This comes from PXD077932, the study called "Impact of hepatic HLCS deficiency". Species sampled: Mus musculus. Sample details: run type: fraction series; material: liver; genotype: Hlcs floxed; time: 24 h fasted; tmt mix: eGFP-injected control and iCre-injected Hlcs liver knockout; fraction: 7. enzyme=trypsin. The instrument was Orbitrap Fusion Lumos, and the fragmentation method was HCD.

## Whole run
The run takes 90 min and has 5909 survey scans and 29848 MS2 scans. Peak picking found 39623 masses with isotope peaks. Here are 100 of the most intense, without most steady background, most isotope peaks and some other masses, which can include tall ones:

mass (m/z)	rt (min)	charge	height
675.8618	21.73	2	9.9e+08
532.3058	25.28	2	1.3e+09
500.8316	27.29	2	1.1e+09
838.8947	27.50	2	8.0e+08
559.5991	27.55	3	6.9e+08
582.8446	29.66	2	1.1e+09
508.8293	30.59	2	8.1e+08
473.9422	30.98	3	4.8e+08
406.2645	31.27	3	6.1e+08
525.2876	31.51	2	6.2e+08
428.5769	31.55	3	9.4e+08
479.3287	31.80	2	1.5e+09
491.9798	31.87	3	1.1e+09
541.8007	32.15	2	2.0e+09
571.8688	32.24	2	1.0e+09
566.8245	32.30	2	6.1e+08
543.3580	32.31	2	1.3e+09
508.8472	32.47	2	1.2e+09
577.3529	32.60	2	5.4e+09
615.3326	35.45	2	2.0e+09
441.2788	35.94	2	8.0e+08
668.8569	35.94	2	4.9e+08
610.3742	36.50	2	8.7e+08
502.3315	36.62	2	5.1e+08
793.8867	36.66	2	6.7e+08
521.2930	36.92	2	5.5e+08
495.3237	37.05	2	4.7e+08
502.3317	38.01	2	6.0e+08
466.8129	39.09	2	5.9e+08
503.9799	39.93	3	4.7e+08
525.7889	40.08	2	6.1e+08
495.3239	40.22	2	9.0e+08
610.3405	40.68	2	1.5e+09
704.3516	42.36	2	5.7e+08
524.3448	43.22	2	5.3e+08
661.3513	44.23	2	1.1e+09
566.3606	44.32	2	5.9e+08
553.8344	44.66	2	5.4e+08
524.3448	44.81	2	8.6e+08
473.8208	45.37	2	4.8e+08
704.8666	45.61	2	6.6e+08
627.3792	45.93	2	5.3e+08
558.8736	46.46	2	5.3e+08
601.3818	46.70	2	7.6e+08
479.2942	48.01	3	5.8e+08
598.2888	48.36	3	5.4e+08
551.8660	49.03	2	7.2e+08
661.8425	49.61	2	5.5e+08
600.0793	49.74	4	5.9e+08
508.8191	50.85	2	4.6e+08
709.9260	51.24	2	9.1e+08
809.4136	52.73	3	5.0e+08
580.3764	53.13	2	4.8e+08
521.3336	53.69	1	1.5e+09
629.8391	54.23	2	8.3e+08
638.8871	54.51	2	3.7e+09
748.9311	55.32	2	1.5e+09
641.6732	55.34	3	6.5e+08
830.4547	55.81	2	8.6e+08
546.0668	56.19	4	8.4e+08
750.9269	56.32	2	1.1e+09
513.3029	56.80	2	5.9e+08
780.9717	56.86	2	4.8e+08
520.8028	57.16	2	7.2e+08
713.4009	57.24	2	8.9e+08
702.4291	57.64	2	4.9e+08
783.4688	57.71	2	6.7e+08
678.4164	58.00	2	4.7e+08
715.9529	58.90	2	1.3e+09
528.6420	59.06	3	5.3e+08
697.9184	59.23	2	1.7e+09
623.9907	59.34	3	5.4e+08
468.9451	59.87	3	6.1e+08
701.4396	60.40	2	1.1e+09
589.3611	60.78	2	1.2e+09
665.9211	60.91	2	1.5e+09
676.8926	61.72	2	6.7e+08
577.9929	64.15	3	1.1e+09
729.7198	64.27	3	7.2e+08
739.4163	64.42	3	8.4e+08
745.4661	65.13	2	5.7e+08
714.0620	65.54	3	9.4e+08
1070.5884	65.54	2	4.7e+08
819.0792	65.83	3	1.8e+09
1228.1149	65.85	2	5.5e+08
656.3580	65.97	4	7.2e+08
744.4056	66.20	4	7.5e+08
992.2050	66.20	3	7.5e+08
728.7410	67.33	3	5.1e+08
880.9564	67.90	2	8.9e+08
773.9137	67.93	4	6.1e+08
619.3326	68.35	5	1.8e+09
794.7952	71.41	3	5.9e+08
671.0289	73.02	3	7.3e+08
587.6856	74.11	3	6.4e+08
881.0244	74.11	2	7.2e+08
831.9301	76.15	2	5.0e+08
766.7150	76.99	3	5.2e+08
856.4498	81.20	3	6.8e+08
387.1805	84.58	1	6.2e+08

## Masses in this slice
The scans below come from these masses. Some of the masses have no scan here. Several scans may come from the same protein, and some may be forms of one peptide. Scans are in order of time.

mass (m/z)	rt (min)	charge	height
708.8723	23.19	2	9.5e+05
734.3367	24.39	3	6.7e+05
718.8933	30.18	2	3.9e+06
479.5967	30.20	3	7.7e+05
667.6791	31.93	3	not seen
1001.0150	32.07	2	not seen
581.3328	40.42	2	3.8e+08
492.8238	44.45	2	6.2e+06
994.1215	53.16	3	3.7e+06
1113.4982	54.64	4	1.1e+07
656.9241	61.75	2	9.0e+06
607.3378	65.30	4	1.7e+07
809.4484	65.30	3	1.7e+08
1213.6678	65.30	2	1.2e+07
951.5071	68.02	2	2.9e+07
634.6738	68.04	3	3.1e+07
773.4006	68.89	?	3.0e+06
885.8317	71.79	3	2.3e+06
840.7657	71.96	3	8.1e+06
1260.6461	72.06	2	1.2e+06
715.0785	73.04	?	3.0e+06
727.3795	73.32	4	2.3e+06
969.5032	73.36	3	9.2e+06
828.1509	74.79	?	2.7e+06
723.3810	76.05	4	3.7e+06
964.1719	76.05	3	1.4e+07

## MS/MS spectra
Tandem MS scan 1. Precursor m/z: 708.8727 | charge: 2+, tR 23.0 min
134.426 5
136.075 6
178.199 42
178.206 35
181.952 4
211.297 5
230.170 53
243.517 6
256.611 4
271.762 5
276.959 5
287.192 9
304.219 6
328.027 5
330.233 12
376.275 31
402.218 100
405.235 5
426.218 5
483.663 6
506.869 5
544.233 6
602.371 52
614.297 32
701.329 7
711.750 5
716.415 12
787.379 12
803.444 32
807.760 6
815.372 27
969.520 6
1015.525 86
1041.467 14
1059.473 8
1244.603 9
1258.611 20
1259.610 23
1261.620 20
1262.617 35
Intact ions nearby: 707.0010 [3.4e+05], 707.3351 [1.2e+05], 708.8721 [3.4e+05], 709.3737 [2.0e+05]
Putative IDs:
1. [+229.1629]-GDPDSNPEK[+229.1629] | almost certain, 99%
Fragment ions:
134.426 5 none
136.075 6 none
178.199 42 none
178.206 35 none
181.952 4 none
211.297 5 none
230.170 53 tag ion
243.517 6 none
256.611 4 none
271.762 5 none
276.959 5 none
287.192 9 b1+
304.219 6 none
328.027 5 none
330.233 12 none
376.275 31 y1+
402.218 100 b2+
405.235 5 none
426.218 5 none
483.663 6 none
506.869 5 none
544.233 6 none
602.371 52 y3+
614.297 32 b4+
701.329 7 b5+
711.750 5 none
716.415 12 y4+
787.379 12 a6+
803.444 32 y5+
807.760 6 none
815.372 27 b6+
969.520 6 none
1015.525 86 y7+
1041.467 14 b8+
1059.473 8 none
1244.603 9 none
1258.611 20 none
1259.610 23 none
1261.620 20 none
1262.617 35 none

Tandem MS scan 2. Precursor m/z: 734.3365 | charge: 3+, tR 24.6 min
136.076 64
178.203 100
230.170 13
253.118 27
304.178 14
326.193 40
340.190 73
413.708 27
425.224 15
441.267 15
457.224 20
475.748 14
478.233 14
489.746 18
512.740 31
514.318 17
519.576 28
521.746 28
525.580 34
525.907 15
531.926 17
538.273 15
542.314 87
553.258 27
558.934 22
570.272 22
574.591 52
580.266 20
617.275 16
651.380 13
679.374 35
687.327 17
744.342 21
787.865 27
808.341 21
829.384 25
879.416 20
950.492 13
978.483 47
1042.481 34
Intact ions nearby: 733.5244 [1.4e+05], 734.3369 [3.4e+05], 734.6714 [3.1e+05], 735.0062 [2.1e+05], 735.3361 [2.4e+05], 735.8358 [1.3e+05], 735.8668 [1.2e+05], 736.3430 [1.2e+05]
Putative IDs:
1. [+229.1629]-GPGTHM[+15.9949]SEPPHSNM[+15.9949]QVYA | almost certain, 99%
Fragment ions:
136.076 64 imm(Y)
178.203 100 none
230.170 13 tag ion
253.118 27 y2+
304.178 14 none
326.193 40 none
340.190 73 b5++
413.708 27 b6++
425.224 15 none
441.267 15 b3+
457.224 20 b7++
475.748 14 none
478.233 14 none
489.746 18 none
512.740 31 b8-H2O++
514.318 17 a4+
519.576 28 none
521.746 28 b8++
525.580 34 none
525.907 15 none
531.926 17 none
538.273 15 none
542.314 87 b4+
553.258 27 none
558.934 22 none
570.272 22 b9++
574.591 52 none
580.266 20 y10++
617.275 16 none
651.380 13 a5+
679.374 35 b5+
687.327 17 b11++
744.342 21 none
787.865 27 b13++
808.341 21 none
829.384 25 none
879.416 20 none
950.492 13 none
978.483 47 b8-CH4SO+
1042.481 34 b8+

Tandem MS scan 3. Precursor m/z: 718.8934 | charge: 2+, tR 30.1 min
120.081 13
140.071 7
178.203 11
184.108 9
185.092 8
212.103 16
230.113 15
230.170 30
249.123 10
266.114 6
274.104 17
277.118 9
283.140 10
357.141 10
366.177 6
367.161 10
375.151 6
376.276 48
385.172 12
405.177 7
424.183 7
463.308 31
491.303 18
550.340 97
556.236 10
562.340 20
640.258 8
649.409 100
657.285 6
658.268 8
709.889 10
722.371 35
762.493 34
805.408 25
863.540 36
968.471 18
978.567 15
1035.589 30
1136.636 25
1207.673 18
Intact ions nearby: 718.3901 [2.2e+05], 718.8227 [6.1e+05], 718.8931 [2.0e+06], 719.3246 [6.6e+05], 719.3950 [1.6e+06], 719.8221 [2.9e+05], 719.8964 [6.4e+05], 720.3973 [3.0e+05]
Putative IDs:
1. QTATGDTIVSSK[+229.1629] | almost certain, 99%
Fragment ions:
120.081 13 none
140.071 7 none
178.203 11 none
184.108 9 none
185.092 8 none
212.103 16 b2-H2O+
230.113 15 b2+
230.170 30 tag ion
249.123 10 none
266.114 6 none
274.104 17 internal TGD
277.118 9 none
283.140 10 b3-H2O+
357.141 10 none
366.177 6 none
367.161 10 none
375.151 6 internal TGDT
376.276 48 y1+
385.172 12 b4-NH3+
405.177 7 none
424.183 7 none
463.308 31 y2+
491.303 18 none
550.340 97 y3+
556.236 10 b6-H2O+
562.340 20 none
640.258 8 none
649.409 100 y4+
657.285 6 b7-H2O+
658.268 8 b7-NH3+
709.889 10 parent-H2O++
722.371 35 none
762.493 34 y5+
805.408 25 none
863.540 36 y6+
968.471 18 none
978.567 15 y7+
1035.589 30 y8+
1136.636 25 y9+
1207.673 18 y10+

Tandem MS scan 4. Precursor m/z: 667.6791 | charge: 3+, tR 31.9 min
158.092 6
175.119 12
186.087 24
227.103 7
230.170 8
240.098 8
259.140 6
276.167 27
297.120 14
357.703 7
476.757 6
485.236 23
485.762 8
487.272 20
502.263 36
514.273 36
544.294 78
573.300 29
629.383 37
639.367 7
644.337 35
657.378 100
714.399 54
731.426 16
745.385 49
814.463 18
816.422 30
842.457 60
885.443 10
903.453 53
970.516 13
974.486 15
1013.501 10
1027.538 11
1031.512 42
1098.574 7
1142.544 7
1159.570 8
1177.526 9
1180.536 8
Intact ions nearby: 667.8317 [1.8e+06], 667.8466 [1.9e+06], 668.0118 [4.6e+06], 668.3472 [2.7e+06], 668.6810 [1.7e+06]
Putative IDs:
1. [+229.1629]-AGEGLGQQGASATAAPETR | almost certain, 99%
Fragment ions:
158.092 6 y1-NH3+
175.119 12 y1+
186.087 24 internal GQ
227.103 7 internal PE
230.170 8 tag ion
240.098 8 none
259.140 6 y2-NH3+
276.167 27 y2+
297.120 14 none
357.703 7 none
476.757 6 none
485.236 23 y4-NH3+
485.762 8 none
487.272 20 b3+
502.263 36 y4+
514.273 36 none
544.294 78 b4+
573.300 29 y5+
629.383 37 a5+
639.367 7 b5-H2O+
644.337 35 y6+
657.378 100 b5+
714.399 54 b6+
731.426 16 none
745.385 49 y7+
814.463 18 a7+
816.422 30 y8+
842.457 60 b7+
885.443 10 y9-H2O+
903.453 53 y9+
970.516 13 b8+
974.486 15 y10+
1013.501 10 y11-H2O+
1027.538 11 b9+
1031.512 42 y11+
1098.574 7 b10+
1142.544 7 y12-NH3+
1159.570 8 y12+
1177.526 9 none
1180.536 8 none

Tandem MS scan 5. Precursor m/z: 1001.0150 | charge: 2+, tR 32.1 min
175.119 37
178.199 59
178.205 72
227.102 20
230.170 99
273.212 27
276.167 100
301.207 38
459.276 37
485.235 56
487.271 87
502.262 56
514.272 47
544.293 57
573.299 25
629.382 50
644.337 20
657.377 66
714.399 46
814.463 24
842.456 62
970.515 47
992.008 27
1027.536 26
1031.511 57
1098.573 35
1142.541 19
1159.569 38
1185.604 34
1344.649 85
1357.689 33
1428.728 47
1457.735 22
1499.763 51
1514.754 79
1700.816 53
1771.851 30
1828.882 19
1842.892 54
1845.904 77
The same neutral mass as scan 4, at another charge and at about the same time. The peaks in common include scan 4's b10+, y1+, y2+, y4+, y5+, y6+, y11+ and y12+.
Putative IDs:
1. [+229.1629]-AGEGLGQQGASATAAPETR | almost certain, 99%
Fragment ions:
175.119 37 y1+
178.199 59 none
178.205 72 none
227.102 20 internal PE
230.170 99 tag ion
273.212 27 a1+
276.167 100 y2+
301.207 38 b1+
459.276 37 a3+
485.235 56 y4-NH3+
487.271 87 b3+
502.262 56 y4+
514.272 47 none
544.293 57 b4+
573.299 25 y5+
629.382 50 a5+
644.337 20 y6+
657.377 66 b5+
714.399 46 b6+
814.463 24 a7+
842.456 62 b7+
970.515 47 b8+
992.008 27 parent-H2O++
1027.536 26 b9+
1031.511 57 y11+
1098.573 35 b10+
1142.541 19 y12-NH3+
1159.569 38 y12+
1185.604 34 b11+
1344.649 85 y14+
1357.689 33 b13+
1428.728 47 b14+
1457.735 22 y15+
1499.763 51 b15+
1514.754 79 y16+
1700.816 53 y18+
1771.851 30 none
1828.882 19 none
1842.892 54 none
1845.904 77 none

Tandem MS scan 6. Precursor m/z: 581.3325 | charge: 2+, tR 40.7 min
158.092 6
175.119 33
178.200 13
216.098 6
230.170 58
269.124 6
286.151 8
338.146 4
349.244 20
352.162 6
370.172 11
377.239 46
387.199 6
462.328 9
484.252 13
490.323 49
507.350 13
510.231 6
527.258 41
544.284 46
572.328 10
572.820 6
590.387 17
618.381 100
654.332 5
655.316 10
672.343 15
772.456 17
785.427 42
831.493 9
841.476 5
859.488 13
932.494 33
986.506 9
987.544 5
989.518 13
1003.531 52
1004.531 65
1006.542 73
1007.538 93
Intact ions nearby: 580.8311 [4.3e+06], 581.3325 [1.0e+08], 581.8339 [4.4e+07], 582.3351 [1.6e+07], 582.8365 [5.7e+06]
Putative IDs:
1. [+229.1629]-FLQPGSQR | almost certain, 99%
Fragment ions:
158.092 6 y1-NH3+
175.119 33 y1+
178.200 13 none
216.098 6 internal SQ
230.170 58 tag ion
269.124 6 none
286.151 8 y2-NH3+
338.146 4 none
349.244 20 a1+
352.162 6 none
370.172 11 internal QPGS
377.239 46 b1+
387.199 6 none
462.328 9 a2+
484.252 13 none
490.323 49 b2+
507.350 13 none
510.231 6 none
527.258 41 y5-NH3+
544.284 46 y5+
572.328 10 parent-H2O++
572.820 6 parent-NH3++
590.387 17 a3+
618.381 100 b3+
654.332 5 y6-H2O+
655.316 10 y6-NH3+
672.343 15 y6+
772.456 17 b5+
785.427 42 y7+
831.493 9 a6+
841.476 5 b6-H2O+
859.488 13 b6+
932.494 33 none
986.506 9 none
987.544 5 b7+
989.518 13 none
1003.531 52 none
1004.531 65 none
1006.542 73 none
1007.538 93 none

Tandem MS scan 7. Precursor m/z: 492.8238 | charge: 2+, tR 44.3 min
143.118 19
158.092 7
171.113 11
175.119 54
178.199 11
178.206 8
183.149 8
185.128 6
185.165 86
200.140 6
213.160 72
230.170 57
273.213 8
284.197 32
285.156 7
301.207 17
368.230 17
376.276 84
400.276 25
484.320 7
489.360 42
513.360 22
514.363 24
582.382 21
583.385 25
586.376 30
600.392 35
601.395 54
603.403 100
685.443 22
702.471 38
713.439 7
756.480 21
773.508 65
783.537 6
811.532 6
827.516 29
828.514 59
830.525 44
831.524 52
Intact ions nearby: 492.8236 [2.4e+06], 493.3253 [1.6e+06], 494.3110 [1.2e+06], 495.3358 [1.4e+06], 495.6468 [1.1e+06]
Putative IDs:
1. [+229.1629]-AVLSPIR | highly likely, 95%
Fragment ions:
143.118 19 none
158.092 7 y1-NH3+
171.113 11 none
175.119 54 y1+
178.199 11 none
178.206 8 none
183.149 8 none
185.128 6 none
185.165 86 none
200.140 6 none
213.160 72 none
230.170 57 tag ion
273.213 8 a1+
284.197 32 none
285.156 7 none
301.207 17 b1+
368.230 17 y3-NH3+
376.276 84 none
400.276 25 b2+
484.320 7 none
489.360 42 none
513.360 22 b3+
514.363 24 none
582.382 21 b4-H2O+
583.385 25 none
586.376 30 none
600.392 35 b4+
601.395 54 none
603.403 100 none
685.443 22 none
702.471 38 none
713.439 7 none
756.480 21 none
773.508 65 none
783.537 6 none
811.532 6 none
827.516 29 none
828.514 59 none
830.525 44 none
831.524 52 none

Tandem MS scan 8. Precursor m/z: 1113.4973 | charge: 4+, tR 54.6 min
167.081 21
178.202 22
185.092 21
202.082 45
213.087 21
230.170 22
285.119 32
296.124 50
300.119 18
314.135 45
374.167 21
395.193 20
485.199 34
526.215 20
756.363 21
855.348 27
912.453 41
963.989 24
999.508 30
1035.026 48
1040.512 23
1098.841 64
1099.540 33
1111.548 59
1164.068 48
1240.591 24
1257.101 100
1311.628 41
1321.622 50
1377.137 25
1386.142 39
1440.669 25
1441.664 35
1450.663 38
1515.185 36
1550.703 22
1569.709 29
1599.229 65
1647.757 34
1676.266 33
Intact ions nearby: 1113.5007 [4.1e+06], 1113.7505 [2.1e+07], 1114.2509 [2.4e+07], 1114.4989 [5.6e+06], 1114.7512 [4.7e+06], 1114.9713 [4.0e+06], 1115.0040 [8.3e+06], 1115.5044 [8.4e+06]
Putative IDs:
1. NSTPSEPDSGQGPPAEEEEGEEEAAK[+229.1629]EEAEAQGVRDHESL | almost certain, 99%
Fragment ions:
167.081 21 internal PS-H2O
178.202 22 none
185.092 21 internal PS
202.082 45 b2+
213.087 21 internal PD
230.170 22 tag ion
285.119 32 b3-H2O+
296.124 50 internal PSE-H2O
300.119 18 internal PDS
314.135 45 internal PSE
374.167 21 none
395.193 20 internal PPAE
485.199 34 internal PDSGQ
526.215 20 internal PSEPD
756.363 21 y6+
855.348 27 none
912.453 41 y8+
963.989 24 y15++
999.508 30 y16++
1035.026 48 y17++
1040.512 23 y9+
1098.841 64 y28+++
1099.540 33 y18++
1111.548 59 y10+
1164.068 48 y19++
1240.591 24 y11+
1257.101 100 y21++
1311.628 41 y12+
1321.622 50 y22++
1377.137 25 y23-H2O++
1386.142 39 y23++
1440.669 25 y13+
1441.664 35 y13+ 13C
1450.663 38 y24++
1515.185 36 y25++
1550.703 22 y26++
1569.709 29 y14+
1599.229 65 y27++
1647.757 34 y28++
1676.266 33 y29++

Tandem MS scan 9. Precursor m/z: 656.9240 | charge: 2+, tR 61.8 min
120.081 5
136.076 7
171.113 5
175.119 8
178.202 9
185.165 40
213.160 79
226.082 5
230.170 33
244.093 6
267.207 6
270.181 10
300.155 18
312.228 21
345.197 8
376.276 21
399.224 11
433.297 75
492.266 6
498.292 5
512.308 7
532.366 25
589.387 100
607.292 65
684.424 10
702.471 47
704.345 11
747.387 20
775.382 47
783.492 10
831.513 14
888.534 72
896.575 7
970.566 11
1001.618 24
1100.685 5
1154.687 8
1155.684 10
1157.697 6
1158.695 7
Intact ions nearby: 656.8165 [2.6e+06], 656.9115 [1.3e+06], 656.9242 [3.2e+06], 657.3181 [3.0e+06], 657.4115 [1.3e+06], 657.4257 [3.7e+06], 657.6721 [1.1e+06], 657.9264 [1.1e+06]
Putative IDs:
1. VLVIGELGVGK[+229.1629] | almost certain, 99%
Fragment ions:
120.081 5 none
136.076 7 none
171.113 5 internal IG
175.119 8 none
178.202 9 none
185.165 40 a2+
213.160 79 b2+
226.082 5 none
230.170 33 tag ion
244.093 6 none
267.207 6 none
270.181 10 internal VIG
300.155 18 internal IGE
312.228 21 b3+
345.197 8 none
376.276 21 y1+
399.224 11 internal VIGE
433.297 75 y2+
492.266 6 none
498.292 5 none
512.308 7 none
532.366 25 y3+
589.387 100 y4+
607.292 65 none
684.424 10 none
702.471 47 y5+
704.345 11 none
747.387 20 none
775.382 47 none
783.492 10 none
831.513 14 y6+
888.534 72 y7+
896.575 7 none
970.566 11 none
1001.618 24 y8+
1100.685 5 y9+
1154.687 8 none
1155.684 10 none
1157.697 6 none
1158.695 7 none

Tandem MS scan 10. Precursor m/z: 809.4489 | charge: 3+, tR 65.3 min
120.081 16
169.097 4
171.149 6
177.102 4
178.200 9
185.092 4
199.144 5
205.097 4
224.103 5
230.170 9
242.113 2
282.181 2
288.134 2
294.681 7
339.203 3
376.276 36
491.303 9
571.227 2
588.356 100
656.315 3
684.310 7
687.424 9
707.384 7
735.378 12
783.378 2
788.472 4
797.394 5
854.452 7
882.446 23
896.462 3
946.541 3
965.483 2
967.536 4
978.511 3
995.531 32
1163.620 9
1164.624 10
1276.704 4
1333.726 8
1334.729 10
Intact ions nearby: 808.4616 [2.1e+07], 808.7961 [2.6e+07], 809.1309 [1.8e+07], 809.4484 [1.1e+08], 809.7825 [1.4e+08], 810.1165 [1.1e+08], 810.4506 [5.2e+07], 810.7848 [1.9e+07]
Putative IDs:
1. VVLNDGHFIPALGFGTTVPDK[+229.1629] | almost certain, 99%
Fragment ions:
120.081 16 imm(F)
169.097 4 internal PA
171.149 6 a2+
177.102 4 internal GF-CO
178.200 9 none
185.092 4 none
199.144 5 b2+
205.097 4 internal GF
224.103 5 none
230.170 9 tag ion
242.113 2 none
282.181 2 internal IPA
288.134 2 none
294.681 7 y3++
339.203 3 internal PALG
376.276 36 y1+
491.303 9 y2+
571.227 2 none
588.356 100 y3+
656.315 3 none
684.310 7 none
687.424 9 y4+
707.384 7 a7+
735.378 12 b7+
783.378 2 none
788.472 4 y5+
797.394 5 none
854.452 7 a8+
882.446 23 b8+
896.462 3 none
946.541 3 y7+
965.483 2 none
967.536 4 a9+
978.511 3 b9-NH3+
995.531 32 b9+
1163.620 9 b11+
1164.624 10 b11+ 13C
1276.704 4 b12+
1333.726 8 b13+
1334.729 10 b13+ 13C

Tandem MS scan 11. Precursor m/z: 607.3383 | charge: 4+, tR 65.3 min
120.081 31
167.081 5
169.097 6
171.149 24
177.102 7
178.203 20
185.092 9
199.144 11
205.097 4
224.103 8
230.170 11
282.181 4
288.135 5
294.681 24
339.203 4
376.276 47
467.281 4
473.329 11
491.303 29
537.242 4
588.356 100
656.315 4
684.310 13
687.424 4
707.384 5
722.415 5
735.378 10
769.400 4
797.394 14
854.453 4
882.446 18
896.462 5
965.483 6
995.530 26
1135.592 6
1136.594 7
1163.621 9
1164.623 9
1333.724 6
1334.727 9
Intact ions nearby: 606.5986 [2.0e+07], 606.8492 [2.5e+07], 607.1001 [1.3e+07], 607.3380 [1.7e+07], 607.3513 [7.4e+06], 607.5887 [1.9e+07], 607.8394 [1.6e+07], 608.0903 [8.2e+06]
Same neutral mass as scan 10, in a different charge state and at about the same time. Recurring here: scan 10's b9+, b11+, b13+, y1+, y2+, y3+, y3++ and y4+.
Putative IDs:
1. VVLNDGHFIPALGFGTTVPDK[+229.1629] | almost certain, 99%
Fragment ions:
120.081 31 imm(F)
167.081 5 none
169.097 6 internal PA
171.149 24 a2+
177.102 7 internal GF-CO
178.203 20 none
185.092 9 none
199.144 11 b2+
205.097 4 internal GF
224.103 8 none
230.170 11 tag ion
282.181 4 internal IPA
288.135 5 none
294.681 24 y3++
339.203 4 internal PALG
376.276 47 y1+
467.281 4 none
473.329 11 none
491.303 29 y2+
537.242 4 none
588.356 100 y3+
656.315 4 none
684.310 13 none
687.424 4 y4+
707.384 5 a7+
722.415 5 none
735.378 10 b7+
769.400 4 none
797.394 14 none
854.453 4 a8+
882.446 18 b8+
896.462 5 none
965.483 6 none
995.530 26 b9+
1135.592 6 none
1136.594 7 none
1163.621 9 b11+
1164.623 9 b11+ 13C
1333.724 6 b13+
1334.727 9 b13+ 13C

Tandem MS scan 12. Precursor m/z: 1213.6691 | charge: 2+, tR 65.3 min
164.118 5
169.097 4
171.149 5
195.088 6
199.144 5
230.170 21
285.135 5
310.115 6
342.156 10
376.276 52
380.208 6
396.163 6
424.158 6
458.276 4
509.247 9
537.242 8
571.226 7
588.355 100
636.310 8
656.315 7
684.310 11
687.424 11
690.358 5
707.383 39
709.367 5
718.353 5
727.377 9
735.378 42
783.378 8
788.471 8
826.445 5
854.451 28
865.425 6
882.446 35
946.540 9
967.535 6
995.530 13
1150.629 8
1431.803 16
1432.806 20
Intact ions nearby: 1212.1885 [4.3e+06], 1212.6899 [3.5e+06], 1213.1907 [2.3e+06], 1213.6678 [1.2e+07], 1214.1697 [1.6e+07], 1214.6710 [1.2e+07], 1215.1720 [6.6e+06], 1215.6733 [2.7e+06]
The same neutral mass as scan 11, in a different charge state and at about the same time. Shared peaks include scan 11's b2+, b7+, b8+, b9+, y1+, y3+ and y4+.
Putative IDs:
1. VVLNDGHFIPALGFGTTVPDK[+229.1629] | almost certain, 99%
Fragment ions:
164.118 5 none
169.097 4 internal PA
171.149 5 a2+
195.088 6 internal GH
199.144 5 b2+
230.170 21 tag ion
285.135 5 internal HF
310.115 6 internal DGH
342.156 10 internal GHF
376.276 52 y1+
380.208 6 none
396.163 6 none
424.158 6 internal NDGH
458.276 4 none
509.247 9 none
537.242 8 none
571.226 7 none
588.355 100 y3+
636.310 8 none
656.315 7 none
684.310 11 none
687.424 11 y4+
690.358 5 none
707.383 39 a7+
709.367 5 none
718.353 5 b7-NH3+
727.377 9 none
735.378 42 b7+
783.378 8 none
788.471 8 y5+
826.445 5 none
854.451 28 a8+
865.425 6 b8-NH3+
882.446 35 b8+
946.540 9 y7+
967.535 6 a9+
995.530 13 b9+
1150.629 8 y9+
1431.803 16 y12+
1432.806 20 y12+ 13C

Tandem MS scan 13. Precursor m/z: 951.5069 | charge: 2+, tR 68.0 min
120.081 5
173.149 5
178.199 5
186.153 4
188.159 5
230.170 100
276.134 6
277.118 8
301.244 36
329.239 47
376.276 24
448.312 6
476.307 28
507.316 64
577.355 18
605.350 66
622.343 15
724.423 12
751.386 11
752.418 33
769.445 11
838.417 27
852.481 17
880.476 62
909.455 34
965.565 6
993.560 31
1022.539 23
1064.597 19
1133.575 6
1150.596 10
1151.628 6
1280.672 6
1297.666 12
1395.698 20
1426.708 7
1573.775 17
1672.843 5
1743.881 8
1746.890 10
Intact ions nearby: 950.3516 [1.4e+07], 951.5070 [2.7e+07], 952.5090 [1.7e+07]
Putative IDs:
1. [+229.1629]-VFEFQLASEDMK[+229.1629] | almost certain, 99%
Fragment ions:
120.081 5 imm(F)
173.149 5 none
178.199 5 none
186.153 4 none
188.159 5 none
230.170 100 tag ion
276.134 6 internal FQ
277.118 8 internal FE
301.244 36 a1+
329.239 47 b1+
376.276 24 y1+
448.312 6 a2+
476.307 28 b2+
507.316 64 y2+
577.355 18 a3+
605.350 66 b3+
622.343 15 y3+
724.423 12 a4+
751.386 11 y4+
752.418 33 b4+
769.445 11 none
838.417 27 y5+
852.481 17 a5+
880.476 62 b5+
909.455 34 y6+
965.565 6 a6+
993.560 31 b6+
1022.539 23 y7+
1064.597 19 b7+
1133.575 6 y8-NH3+
1150.596 10 y8+
1151.628 6 b8+
1280.672 6 b9+
1297.666 12 y9+
1395.698 20 b10+
1426.708 7 y10+
1573.775 17 y11+
1672.843 5 none
1743.881 8 none
1746.890 10 none

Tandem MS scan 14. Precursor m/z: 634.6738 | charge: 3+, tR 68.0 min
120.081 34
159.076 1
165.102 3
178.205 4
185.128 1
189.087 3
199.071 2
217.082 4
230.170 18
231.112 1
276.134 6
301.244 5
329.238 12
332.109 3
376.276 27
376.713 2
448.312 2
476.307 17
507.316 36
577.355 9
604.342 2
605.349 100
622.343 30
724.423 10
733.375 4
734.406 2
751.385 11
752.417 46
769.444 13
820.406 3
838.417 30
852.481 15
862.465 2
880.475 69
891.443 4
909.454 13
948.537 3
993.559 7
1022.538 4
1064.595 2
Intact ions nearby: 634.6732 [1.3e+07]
Same neutral mass as scan 13, in a different charge state and at about the same time. The peaks in common include that scan's b7+, y1+, y2+, y3+, y4+, y5+, y6+ and y7+.
Putative IDs:
1. [+229.1629]-VFEFQLASEDMK[+229.1629] | almost certain, 99%
Fragment ions:
120.081 34 imm(F)
159.076 1 internal AS
165.102 3 none
178.205 4 none
185.128 1 internal LA
189.087 3 internal SE-CO
199.071 2 internal SE-H2O
217.082 4 internal SE
230.170 18 tag ion
231.112 1 none
276.134 6 internal FQ
301.244 5 a1+
329.238 12 b1+
332.109 3 internal SED
376.276 27 y1+
376.713 2 none
448.312 2 a2+
476.307 17 b2+
507.316 36 y2+
577.355 9 a3+
604.342 2 none
605.349 100 b3+
622.343 30 y3+
724.423 10 a4+
733.375 4 y4-H2O+
734.406 2 b4-H2O+
751.385 11 y4+
752.417 46 b4+
769.444 13 none
820.406 3 y5-H2O+
838.417 30 y5+
852.481 15 a5+
862.465 2 b5-H2O+
880.475 69 b5+
891.443 4 y6-H2O+
909.454 13 y6+
948.537 3 none
993.559 7 b6+
1022.538 4 y7+
1064.595 2 b7+

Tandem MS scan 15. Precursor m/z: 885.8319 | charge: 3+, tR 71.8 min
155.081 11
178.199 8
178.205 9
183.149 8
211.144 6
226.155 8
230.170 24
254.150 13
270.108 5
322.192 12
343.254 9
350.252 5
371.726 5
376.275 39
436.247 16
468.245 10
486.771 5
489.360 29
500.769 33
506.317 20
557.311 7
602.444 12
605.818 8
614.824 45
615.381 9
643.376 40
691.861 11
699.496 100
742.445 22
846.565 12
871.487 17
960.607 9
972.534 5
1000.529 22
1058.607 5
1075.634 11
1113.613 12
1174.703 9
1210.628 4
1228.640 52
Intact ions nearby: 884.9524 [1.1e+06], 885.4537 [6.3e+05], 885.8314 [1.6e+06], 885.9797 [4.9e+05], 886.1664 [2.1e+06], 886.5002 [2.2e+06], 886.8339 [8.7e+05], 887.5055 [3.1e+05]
Putative IDs:
1. [+229.1629]-LYHVEELDPGVVDNFPLLK[+229.1629] | almost certain, 99%
Fragment ions:
155.081 11 internal PG
178.199 8 none
178.205 9 none
183.149 8 internal PL-CO
211.144 6 internal PL
226.155 8 none
230.170 24 tag ion
254.150 13 internal PGV
270.108 5 internal DPG
322.192 12 b3++
343.254 9 b1+
350.252 5 y4++
371.726 5 b4++
376.275 39 y1+
436.247 16 b5++
468.245 10 internal PGVVD
486.771 5 none
489.360 29 y2+
500.769 33 b6++
506.317 20 b2+
557.311 7 b7++
602.444 12 y3+
605.818 8 b8-H2O++
614.824 45 b8++
615.381 9 a3+
643.376 40 b3+
691.861 11 b10++
699.496 100 y4+
742.445 22 b4+
846.565 12 y5+
871.487 17 b5+
960.607 9 y6+
972.534 5 a6+
1000.529 22 b6+
1058.607 5 y7-NH3+
1075.634 11 y7+
1113.613 12 b7+
1174.703 9 y8+
1210.628 4 b8-H2O+
1228.640 52 b8+

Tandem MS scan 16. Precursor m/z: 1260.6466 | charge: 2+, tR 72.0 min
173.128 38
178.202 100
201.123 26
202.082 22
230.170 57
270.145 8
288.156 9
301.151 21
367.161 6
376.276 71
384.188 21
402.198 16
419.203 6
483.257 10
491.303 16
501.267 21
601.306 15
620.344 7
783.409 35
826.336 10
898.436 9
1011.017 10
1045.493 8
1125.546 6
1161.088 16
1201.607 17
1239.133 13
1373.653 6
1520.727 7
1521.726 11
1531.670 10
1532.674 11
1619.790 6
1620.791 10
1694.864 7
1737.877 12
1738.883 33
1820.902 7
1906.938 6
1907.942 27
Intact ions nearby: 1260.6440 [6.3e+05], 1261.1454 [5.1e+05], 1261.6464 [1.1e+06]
Putative IDs:
1. TVSNVISSIVFGDRFDYEDK[+229.1629] | almost certain, 99%
Fragment ions:
173.128 38 a2+
178.202 100 none
201.123 26 b2+
202.082 22 internal SN
230.170 57 tag ion
270.145 8 b3-H2O+
288.156 9 b3+
301.151 21 internal VSN
367.161 6 none
376.276 71 y1+
384.188 21 b4-H2O+
402.198 16 b4+
419.203 6 internal DRF
483.257 10 b5-H2O+
491.303 16 y2+
501.267 21 b5+
601.306 15 none
620.344 7 y3+
783.409 35 y4+
826.336 10 none
898.436 9 y5+
1011.017 10 none
1045.493 8 none
1125.546 6 none
1161.088 16 none
1201.607 17 y7+
1239.133 13 none
1373.653 6 y9+
1520.727 7 y10+
1521.726 11 y10+ 13C
1531.670 10 none
1532.674 11 none
1619.790 6 y11+
1620.791 10 y11+ 13C
1694.864 7 none
1737.877 12 b16+
1738.883 33 none
1820.902 7 none
1906.938 6 y14+
1907.942 27 none

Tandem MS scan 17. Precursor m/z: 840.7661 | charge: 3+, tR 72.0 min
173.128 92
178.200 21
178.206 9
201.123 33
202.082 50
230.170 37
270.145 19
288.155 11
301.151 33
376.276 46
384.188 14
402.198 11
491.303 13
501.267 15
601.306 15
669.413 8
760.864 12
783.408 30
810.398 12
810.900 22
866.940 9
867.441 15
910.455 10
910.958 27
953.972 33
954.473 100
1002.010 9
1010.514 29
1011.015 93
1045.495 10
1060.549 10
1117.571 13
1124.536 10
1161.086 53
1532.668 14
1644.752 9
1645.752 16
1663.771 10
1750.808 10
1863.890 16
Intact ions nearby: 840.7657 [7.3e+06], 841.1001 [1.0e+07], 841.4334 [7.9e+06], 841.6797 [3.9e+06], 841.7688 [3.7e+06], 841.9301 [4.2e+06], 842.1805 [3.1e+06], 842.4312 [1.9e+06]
Same neutral mass as scan 16, in a different charge state and at about the same time. Shared peaks include scan 16's b2+, b3+, b4+, b5+, y1+, y2+ and y4+.
Putative IDs:
1. TVSNVISSIVFGDRFDYEDK[+229.1629] | almost certain, 99%
Fragment ions:
173.128 92 a2+
178.200 21 none
178.206 9 none
201.123 33 b2+
202.082 50 internal SN
230.170 37 tag ion
270.145 19 b3-H2O+
288.155 11 b3+
301.151 33 internal VSN
376.276 46 y1+
384.188 14 b4-H2O+
402.198 11 b4+
491.303 13 y2+
501.267 15 b5+
601.306 15 y7++
669.413 8 none
760.864 12 y10++
783.408 30 y4+
810.398 12 y11++
810.900 22 y11++ 13C
866.940 9 y12++
867.441 15 y12++ 13C
910.455 10 y13++
910.958 27 none
953.972 33 y14++
954.473 100 none
1002.010 9 y15-NH3++
1010.514 29 y15++
1011.015 93 none
1045.495 10 y6+
1060.549 10 none
1117.571 13 none
1124.536 10 none
1161.086 53 none
1532.668 14 none
1644.752 9 none
1645.752 16 none
1663.771 10 none
1750.808 10 none
1863.890 16 none

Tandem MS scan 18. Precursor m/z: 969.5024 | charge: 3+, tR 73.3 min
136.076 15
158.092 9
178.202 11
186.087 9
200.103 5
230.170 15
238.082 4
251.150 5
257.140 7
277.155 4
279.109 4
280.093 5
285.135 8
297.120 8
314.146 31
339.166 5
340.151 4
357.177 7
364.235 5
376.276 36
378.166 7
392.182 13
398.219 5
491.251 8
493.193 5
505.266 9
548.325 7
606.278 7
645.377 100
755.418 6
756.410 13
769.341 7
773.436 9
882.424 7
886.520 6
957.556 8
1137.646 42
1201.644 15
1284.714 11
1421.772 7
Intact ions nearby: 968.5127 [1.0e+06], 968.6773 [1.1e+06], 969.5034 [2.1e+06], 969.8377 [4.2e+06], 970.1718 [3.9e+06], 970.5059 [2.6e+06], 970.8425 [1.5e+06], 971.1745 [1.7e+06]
Putative IDs:
1. NAQLDYVDLYIIHFPM[+15.9949]ALQPGDK[+229.1629] | highly likely, 85%
2. other | less likely, 15%
Fragment ions:
136.076 15 imm(Y)
158.092 9 a2+
178.202 11 none
186.087 9 b2+
200.103 5 internal AQ
230.170 15 tag ion
238.082 4 none
251.150 5 internal IH
257.140 7 internal HF-CO
277.155 4 internal LY
279.109 4 none
280.093 5 none
285.135 8 internal HF
297.120 8 b3-NH3+
314.146 31 b3+
339.166 5 none
340.151 4 none
357.177 7 internal QLD
364.235 5 internal IIH
376.276 36 y1+
378.166 7 internal DYV
392.182 13 internal LDY
398.219 5 internal IHF
491.251 8 internal LDYV
493.193 5 internal DYVD
505.266 9 internal DLYI
548.325 7 y3+
606.278 7 none
645.377 100 y4+
755.418 6 y5-H2O+
756.410 13 y5-NH3+
769.341 7 none
773.436 9 y5+
882.424 7 none
886.520 6 y6+
957.556 8 y7+
1137.646 42 y9-CH4SO+
1201.644 15 y9+
1284.714 11 y10-CH4SO+
1421.772 7 y11-CH4SO+

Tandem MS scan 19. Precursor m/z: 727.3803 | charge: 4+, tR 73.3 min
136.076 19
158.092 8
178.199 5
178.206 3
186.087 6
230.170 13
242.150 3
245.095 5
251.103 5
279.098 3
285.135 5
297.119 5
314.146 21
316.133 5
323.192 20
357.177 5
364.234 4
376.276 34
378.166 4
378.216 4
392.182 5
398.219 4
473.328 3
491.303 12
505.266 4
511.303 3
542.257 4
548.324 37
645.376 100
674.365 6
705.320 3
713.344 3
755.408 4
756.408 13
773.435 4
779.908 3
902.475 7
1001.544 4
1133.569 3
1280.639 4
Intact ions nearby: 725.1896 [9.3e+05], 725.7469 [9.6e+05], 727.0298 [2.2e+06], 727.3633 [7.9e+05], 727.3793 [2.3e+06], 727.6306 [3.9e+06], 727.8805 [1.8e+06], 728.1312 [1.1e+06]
The same neutral mass as scan 18, at another charge and at about the same time. Shared peaks include that scan's b2+, b3+, y1+, y3+, y4+ and y5+.
Putative IDs:
1. NAQLDYVDLYIIHFPM[+15.9949]ALQPGDK[+229.1629] | highly likely, 85%
2. other | less likely, 15%
Fragment ions:
136.076 19 imm(Y)
158.092 8 a2+
178.199 5 none
178.206 3 none
186.087 6 b2+
230.170 13 tag ion
242.150 3 internal QL
245.095 5 internal PM[+15.9949]
251.103 5 internal DY-CO
279.098 3 internal DY
285.135 5 internal HF
297.119 5 b3-NH3+
314.146 21 b3+
316.133 5 internal PM[+15.9949]A
323.192 20 y4++
357.177 5 internal QLD
364.234 4 internal IIH
376.276 34 y1+
378.166 4 internal DYV
378.216 4 y5-H2O++
392.182 5 internal LDY
398.219 4 internal IHF
473.328 3 none
491.303 12 y2+
505.266 4 internal DLYI
511.303 3 internal IIHF
542.257 4 b5+
548.324 37 y3+
645.376 100 y4+
674.365 6 none
705.320 3 b6+
713.344 3 none
755.408 4 none
756.408 13 y5-NH3+
773.435 4 y5+
779.908 3 none
902.475 7 none
1001.544 4 none
1133.569 3 none
1280.639 4 none

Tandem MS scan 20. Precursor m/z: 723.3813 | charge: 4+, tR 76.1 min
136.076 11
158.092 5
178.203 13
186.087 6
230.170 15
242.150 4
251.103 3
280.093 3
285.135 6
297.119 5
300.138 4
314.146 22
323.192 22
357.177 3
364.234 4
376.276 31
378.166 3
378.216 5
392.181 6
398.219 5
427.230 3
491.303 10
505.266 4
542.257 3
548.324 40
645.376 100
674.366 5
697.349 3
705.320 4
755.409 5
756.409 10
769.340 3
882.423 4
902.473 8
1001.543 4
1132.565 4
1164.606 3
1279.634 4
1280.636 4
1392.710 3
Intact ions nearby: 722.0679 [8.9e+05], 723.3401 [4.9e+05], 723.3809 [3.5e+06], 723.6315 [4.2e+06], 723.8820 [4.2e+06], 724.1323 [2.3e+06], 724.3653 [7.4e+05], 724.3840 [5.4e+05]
Against scan 18, the neutral mass is about 15.99 Da lighter. Recurring here: scan 18's b2+, b3+, y1+, y3+ and y4+.
Putative IDs:
1. NAQLDYVDLYIIHFPMALQPGDK[+229.1629] | highly likely, 90%
Fragment ions:
136.076 11 imm(Y)
158.092 5 a2+
178.203 13 none
186.087 6 b2+
230.170 15 tag ion
242.150 4 internal QL
251.103 3 none
280.093 3 none
285.135 6 internal HF
297.119 5 b3-NH3+
300.138 4 internal PMA
314.146 22 b3+
323.192 22 y4++
357.177 3 internal QLD
364.234 4 internal IIH
376.276 31 y1+
378.166 3 internal DYV
378.216 5 y5-H2O++
392.181 6 internal LDY
398.219 5 internal IHF
427.230 3 b4+
491.303 10 y2+
505.266 4 internal DLYI
542.257 3 b5+
548.324 40 y3+
645.376 100 y4+
674.366 5 none
697.349 3 none
705.320 4 b6+
755.409 5 none
756.409 10 y5-NH3+
769.340 3 none
882.423 4 none
902.473 8 y21+++
1001.543 4 none
1132.565 4 none
1164.606 3 none
1279.634 4 none
1280.636 4 none
1392.710 3 none

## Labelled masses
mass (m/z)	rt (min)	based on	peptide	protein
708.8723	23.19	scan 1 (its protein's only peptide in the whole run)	[+229.1629]-GDPDSNPEK[+229.1629]	Dnajc12 (rests on one peptide)
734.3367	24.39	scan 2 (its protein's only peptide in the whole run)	[+229.1629]-GPGTHM[+15.9949]SEPPHSNM[+15.9949]QVYA	Notch2 (rests on one peptide)
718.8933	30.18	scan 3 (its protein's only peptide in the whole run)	QTATGDTIVSSK[+229.1629]	Gfm2 (rests on one peptide)
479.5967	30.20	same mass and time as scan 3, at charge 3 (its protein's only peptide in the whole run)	QTATGDTIVSSK[+229.1629]	Gfm2 (rests on one peptide)
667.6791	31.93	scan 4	[+229.1629]-AGEGLGQQGASATAAPETR	Rab32
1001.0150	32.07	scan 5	[+229.1629]-AGEGLGQQGASATAAPETR	Rab32
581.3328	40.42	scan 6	[+229.1629]-FLQPGSQR	Gsta3 (or a close relative)
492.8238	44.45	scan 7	[+229.1629]-AVLSPIR	Mical3
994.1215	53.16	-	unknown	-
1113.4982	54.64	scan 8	NSTPSEPDSGQGPPAEEEEGEEEAAK[+229.1629]EEAEAQGVRDHESL	Hdgf
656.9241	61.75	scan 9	VLVIGELGVGK[+229.1629]	Rab32
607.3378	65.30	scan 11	VVLNDGHFIPALGFGTTVPDK[+229.1629]	Akr1c14
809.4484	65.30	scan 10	VVLNDGHFIPALGFGTTVPDK[+229.1629]	Akr1c14
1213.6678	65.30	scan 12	VVLNDGHFIPALGFGTTVPDK[+229.1629]	Akr1c14
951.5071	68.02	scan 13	[+229.1629]-VFEFQLASEDMK[+229.1629]	Akr1c14
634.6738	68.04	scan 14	[+229.1629]-VFEFQLASEDMK[+229.1629]	Akr1c14
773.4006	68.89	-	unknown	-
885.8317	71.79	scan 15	[+229.1629]-LYHVEELDPGVVDNFPLLK[+229.1629]	Gsta3
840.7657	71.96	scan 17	TVSNVISSIVFGDRFDYEDK[+229.1629]	Cyp2a5 (or a close relative)
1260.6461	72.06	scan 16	TVSNVISSIVFGDRFDYEDK[+229.1629]	Cyp2a5 (or a close relative)
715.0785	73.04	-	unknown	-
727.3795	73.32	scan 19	NAQLDYVDLYIIHFPM[+15.9949]ALQPGDK[+229.1629]	Akr1c14
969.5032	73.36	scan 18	NAQLDYVDLYIIHFPM[+15.9949]ALQPGDK[+229.1629]	Akr1c14
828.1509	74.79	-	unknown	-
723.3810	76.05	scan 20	NAQLDYVDLYIIHFPMALQPGDK[+229.1629]	Akr1c14
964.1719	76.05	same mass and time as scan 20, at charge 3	NAQLDYVDLYIIHFPMALQPGDK[+229.1629]	Akr1c14

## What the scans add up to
- Scans 4, 5 and 9: 2 peptides of Ras-related protein Rab-32 (Rab32, Q9CZE3). These scans cover residues 2-20 and 26-36 of its 223 residues.
- Scans 6 and 15: 2 peptides of Glutathione S-transferase A3 (Gsta3, P30115). These scans cover residues 164-182 and 197-204 of its 221 residues. 1 of the peptides could also come from a close relative.
- Scans 10, 11, 12, 13, 14, 18, 19 and 20: 3 peptides of 3-alpha-hydroxysteroid dehydrogenase type 1 (Akr1c14, Q91WT7). These scans cover residues 8-28, 105-127 and 283-294 of its 323 residues.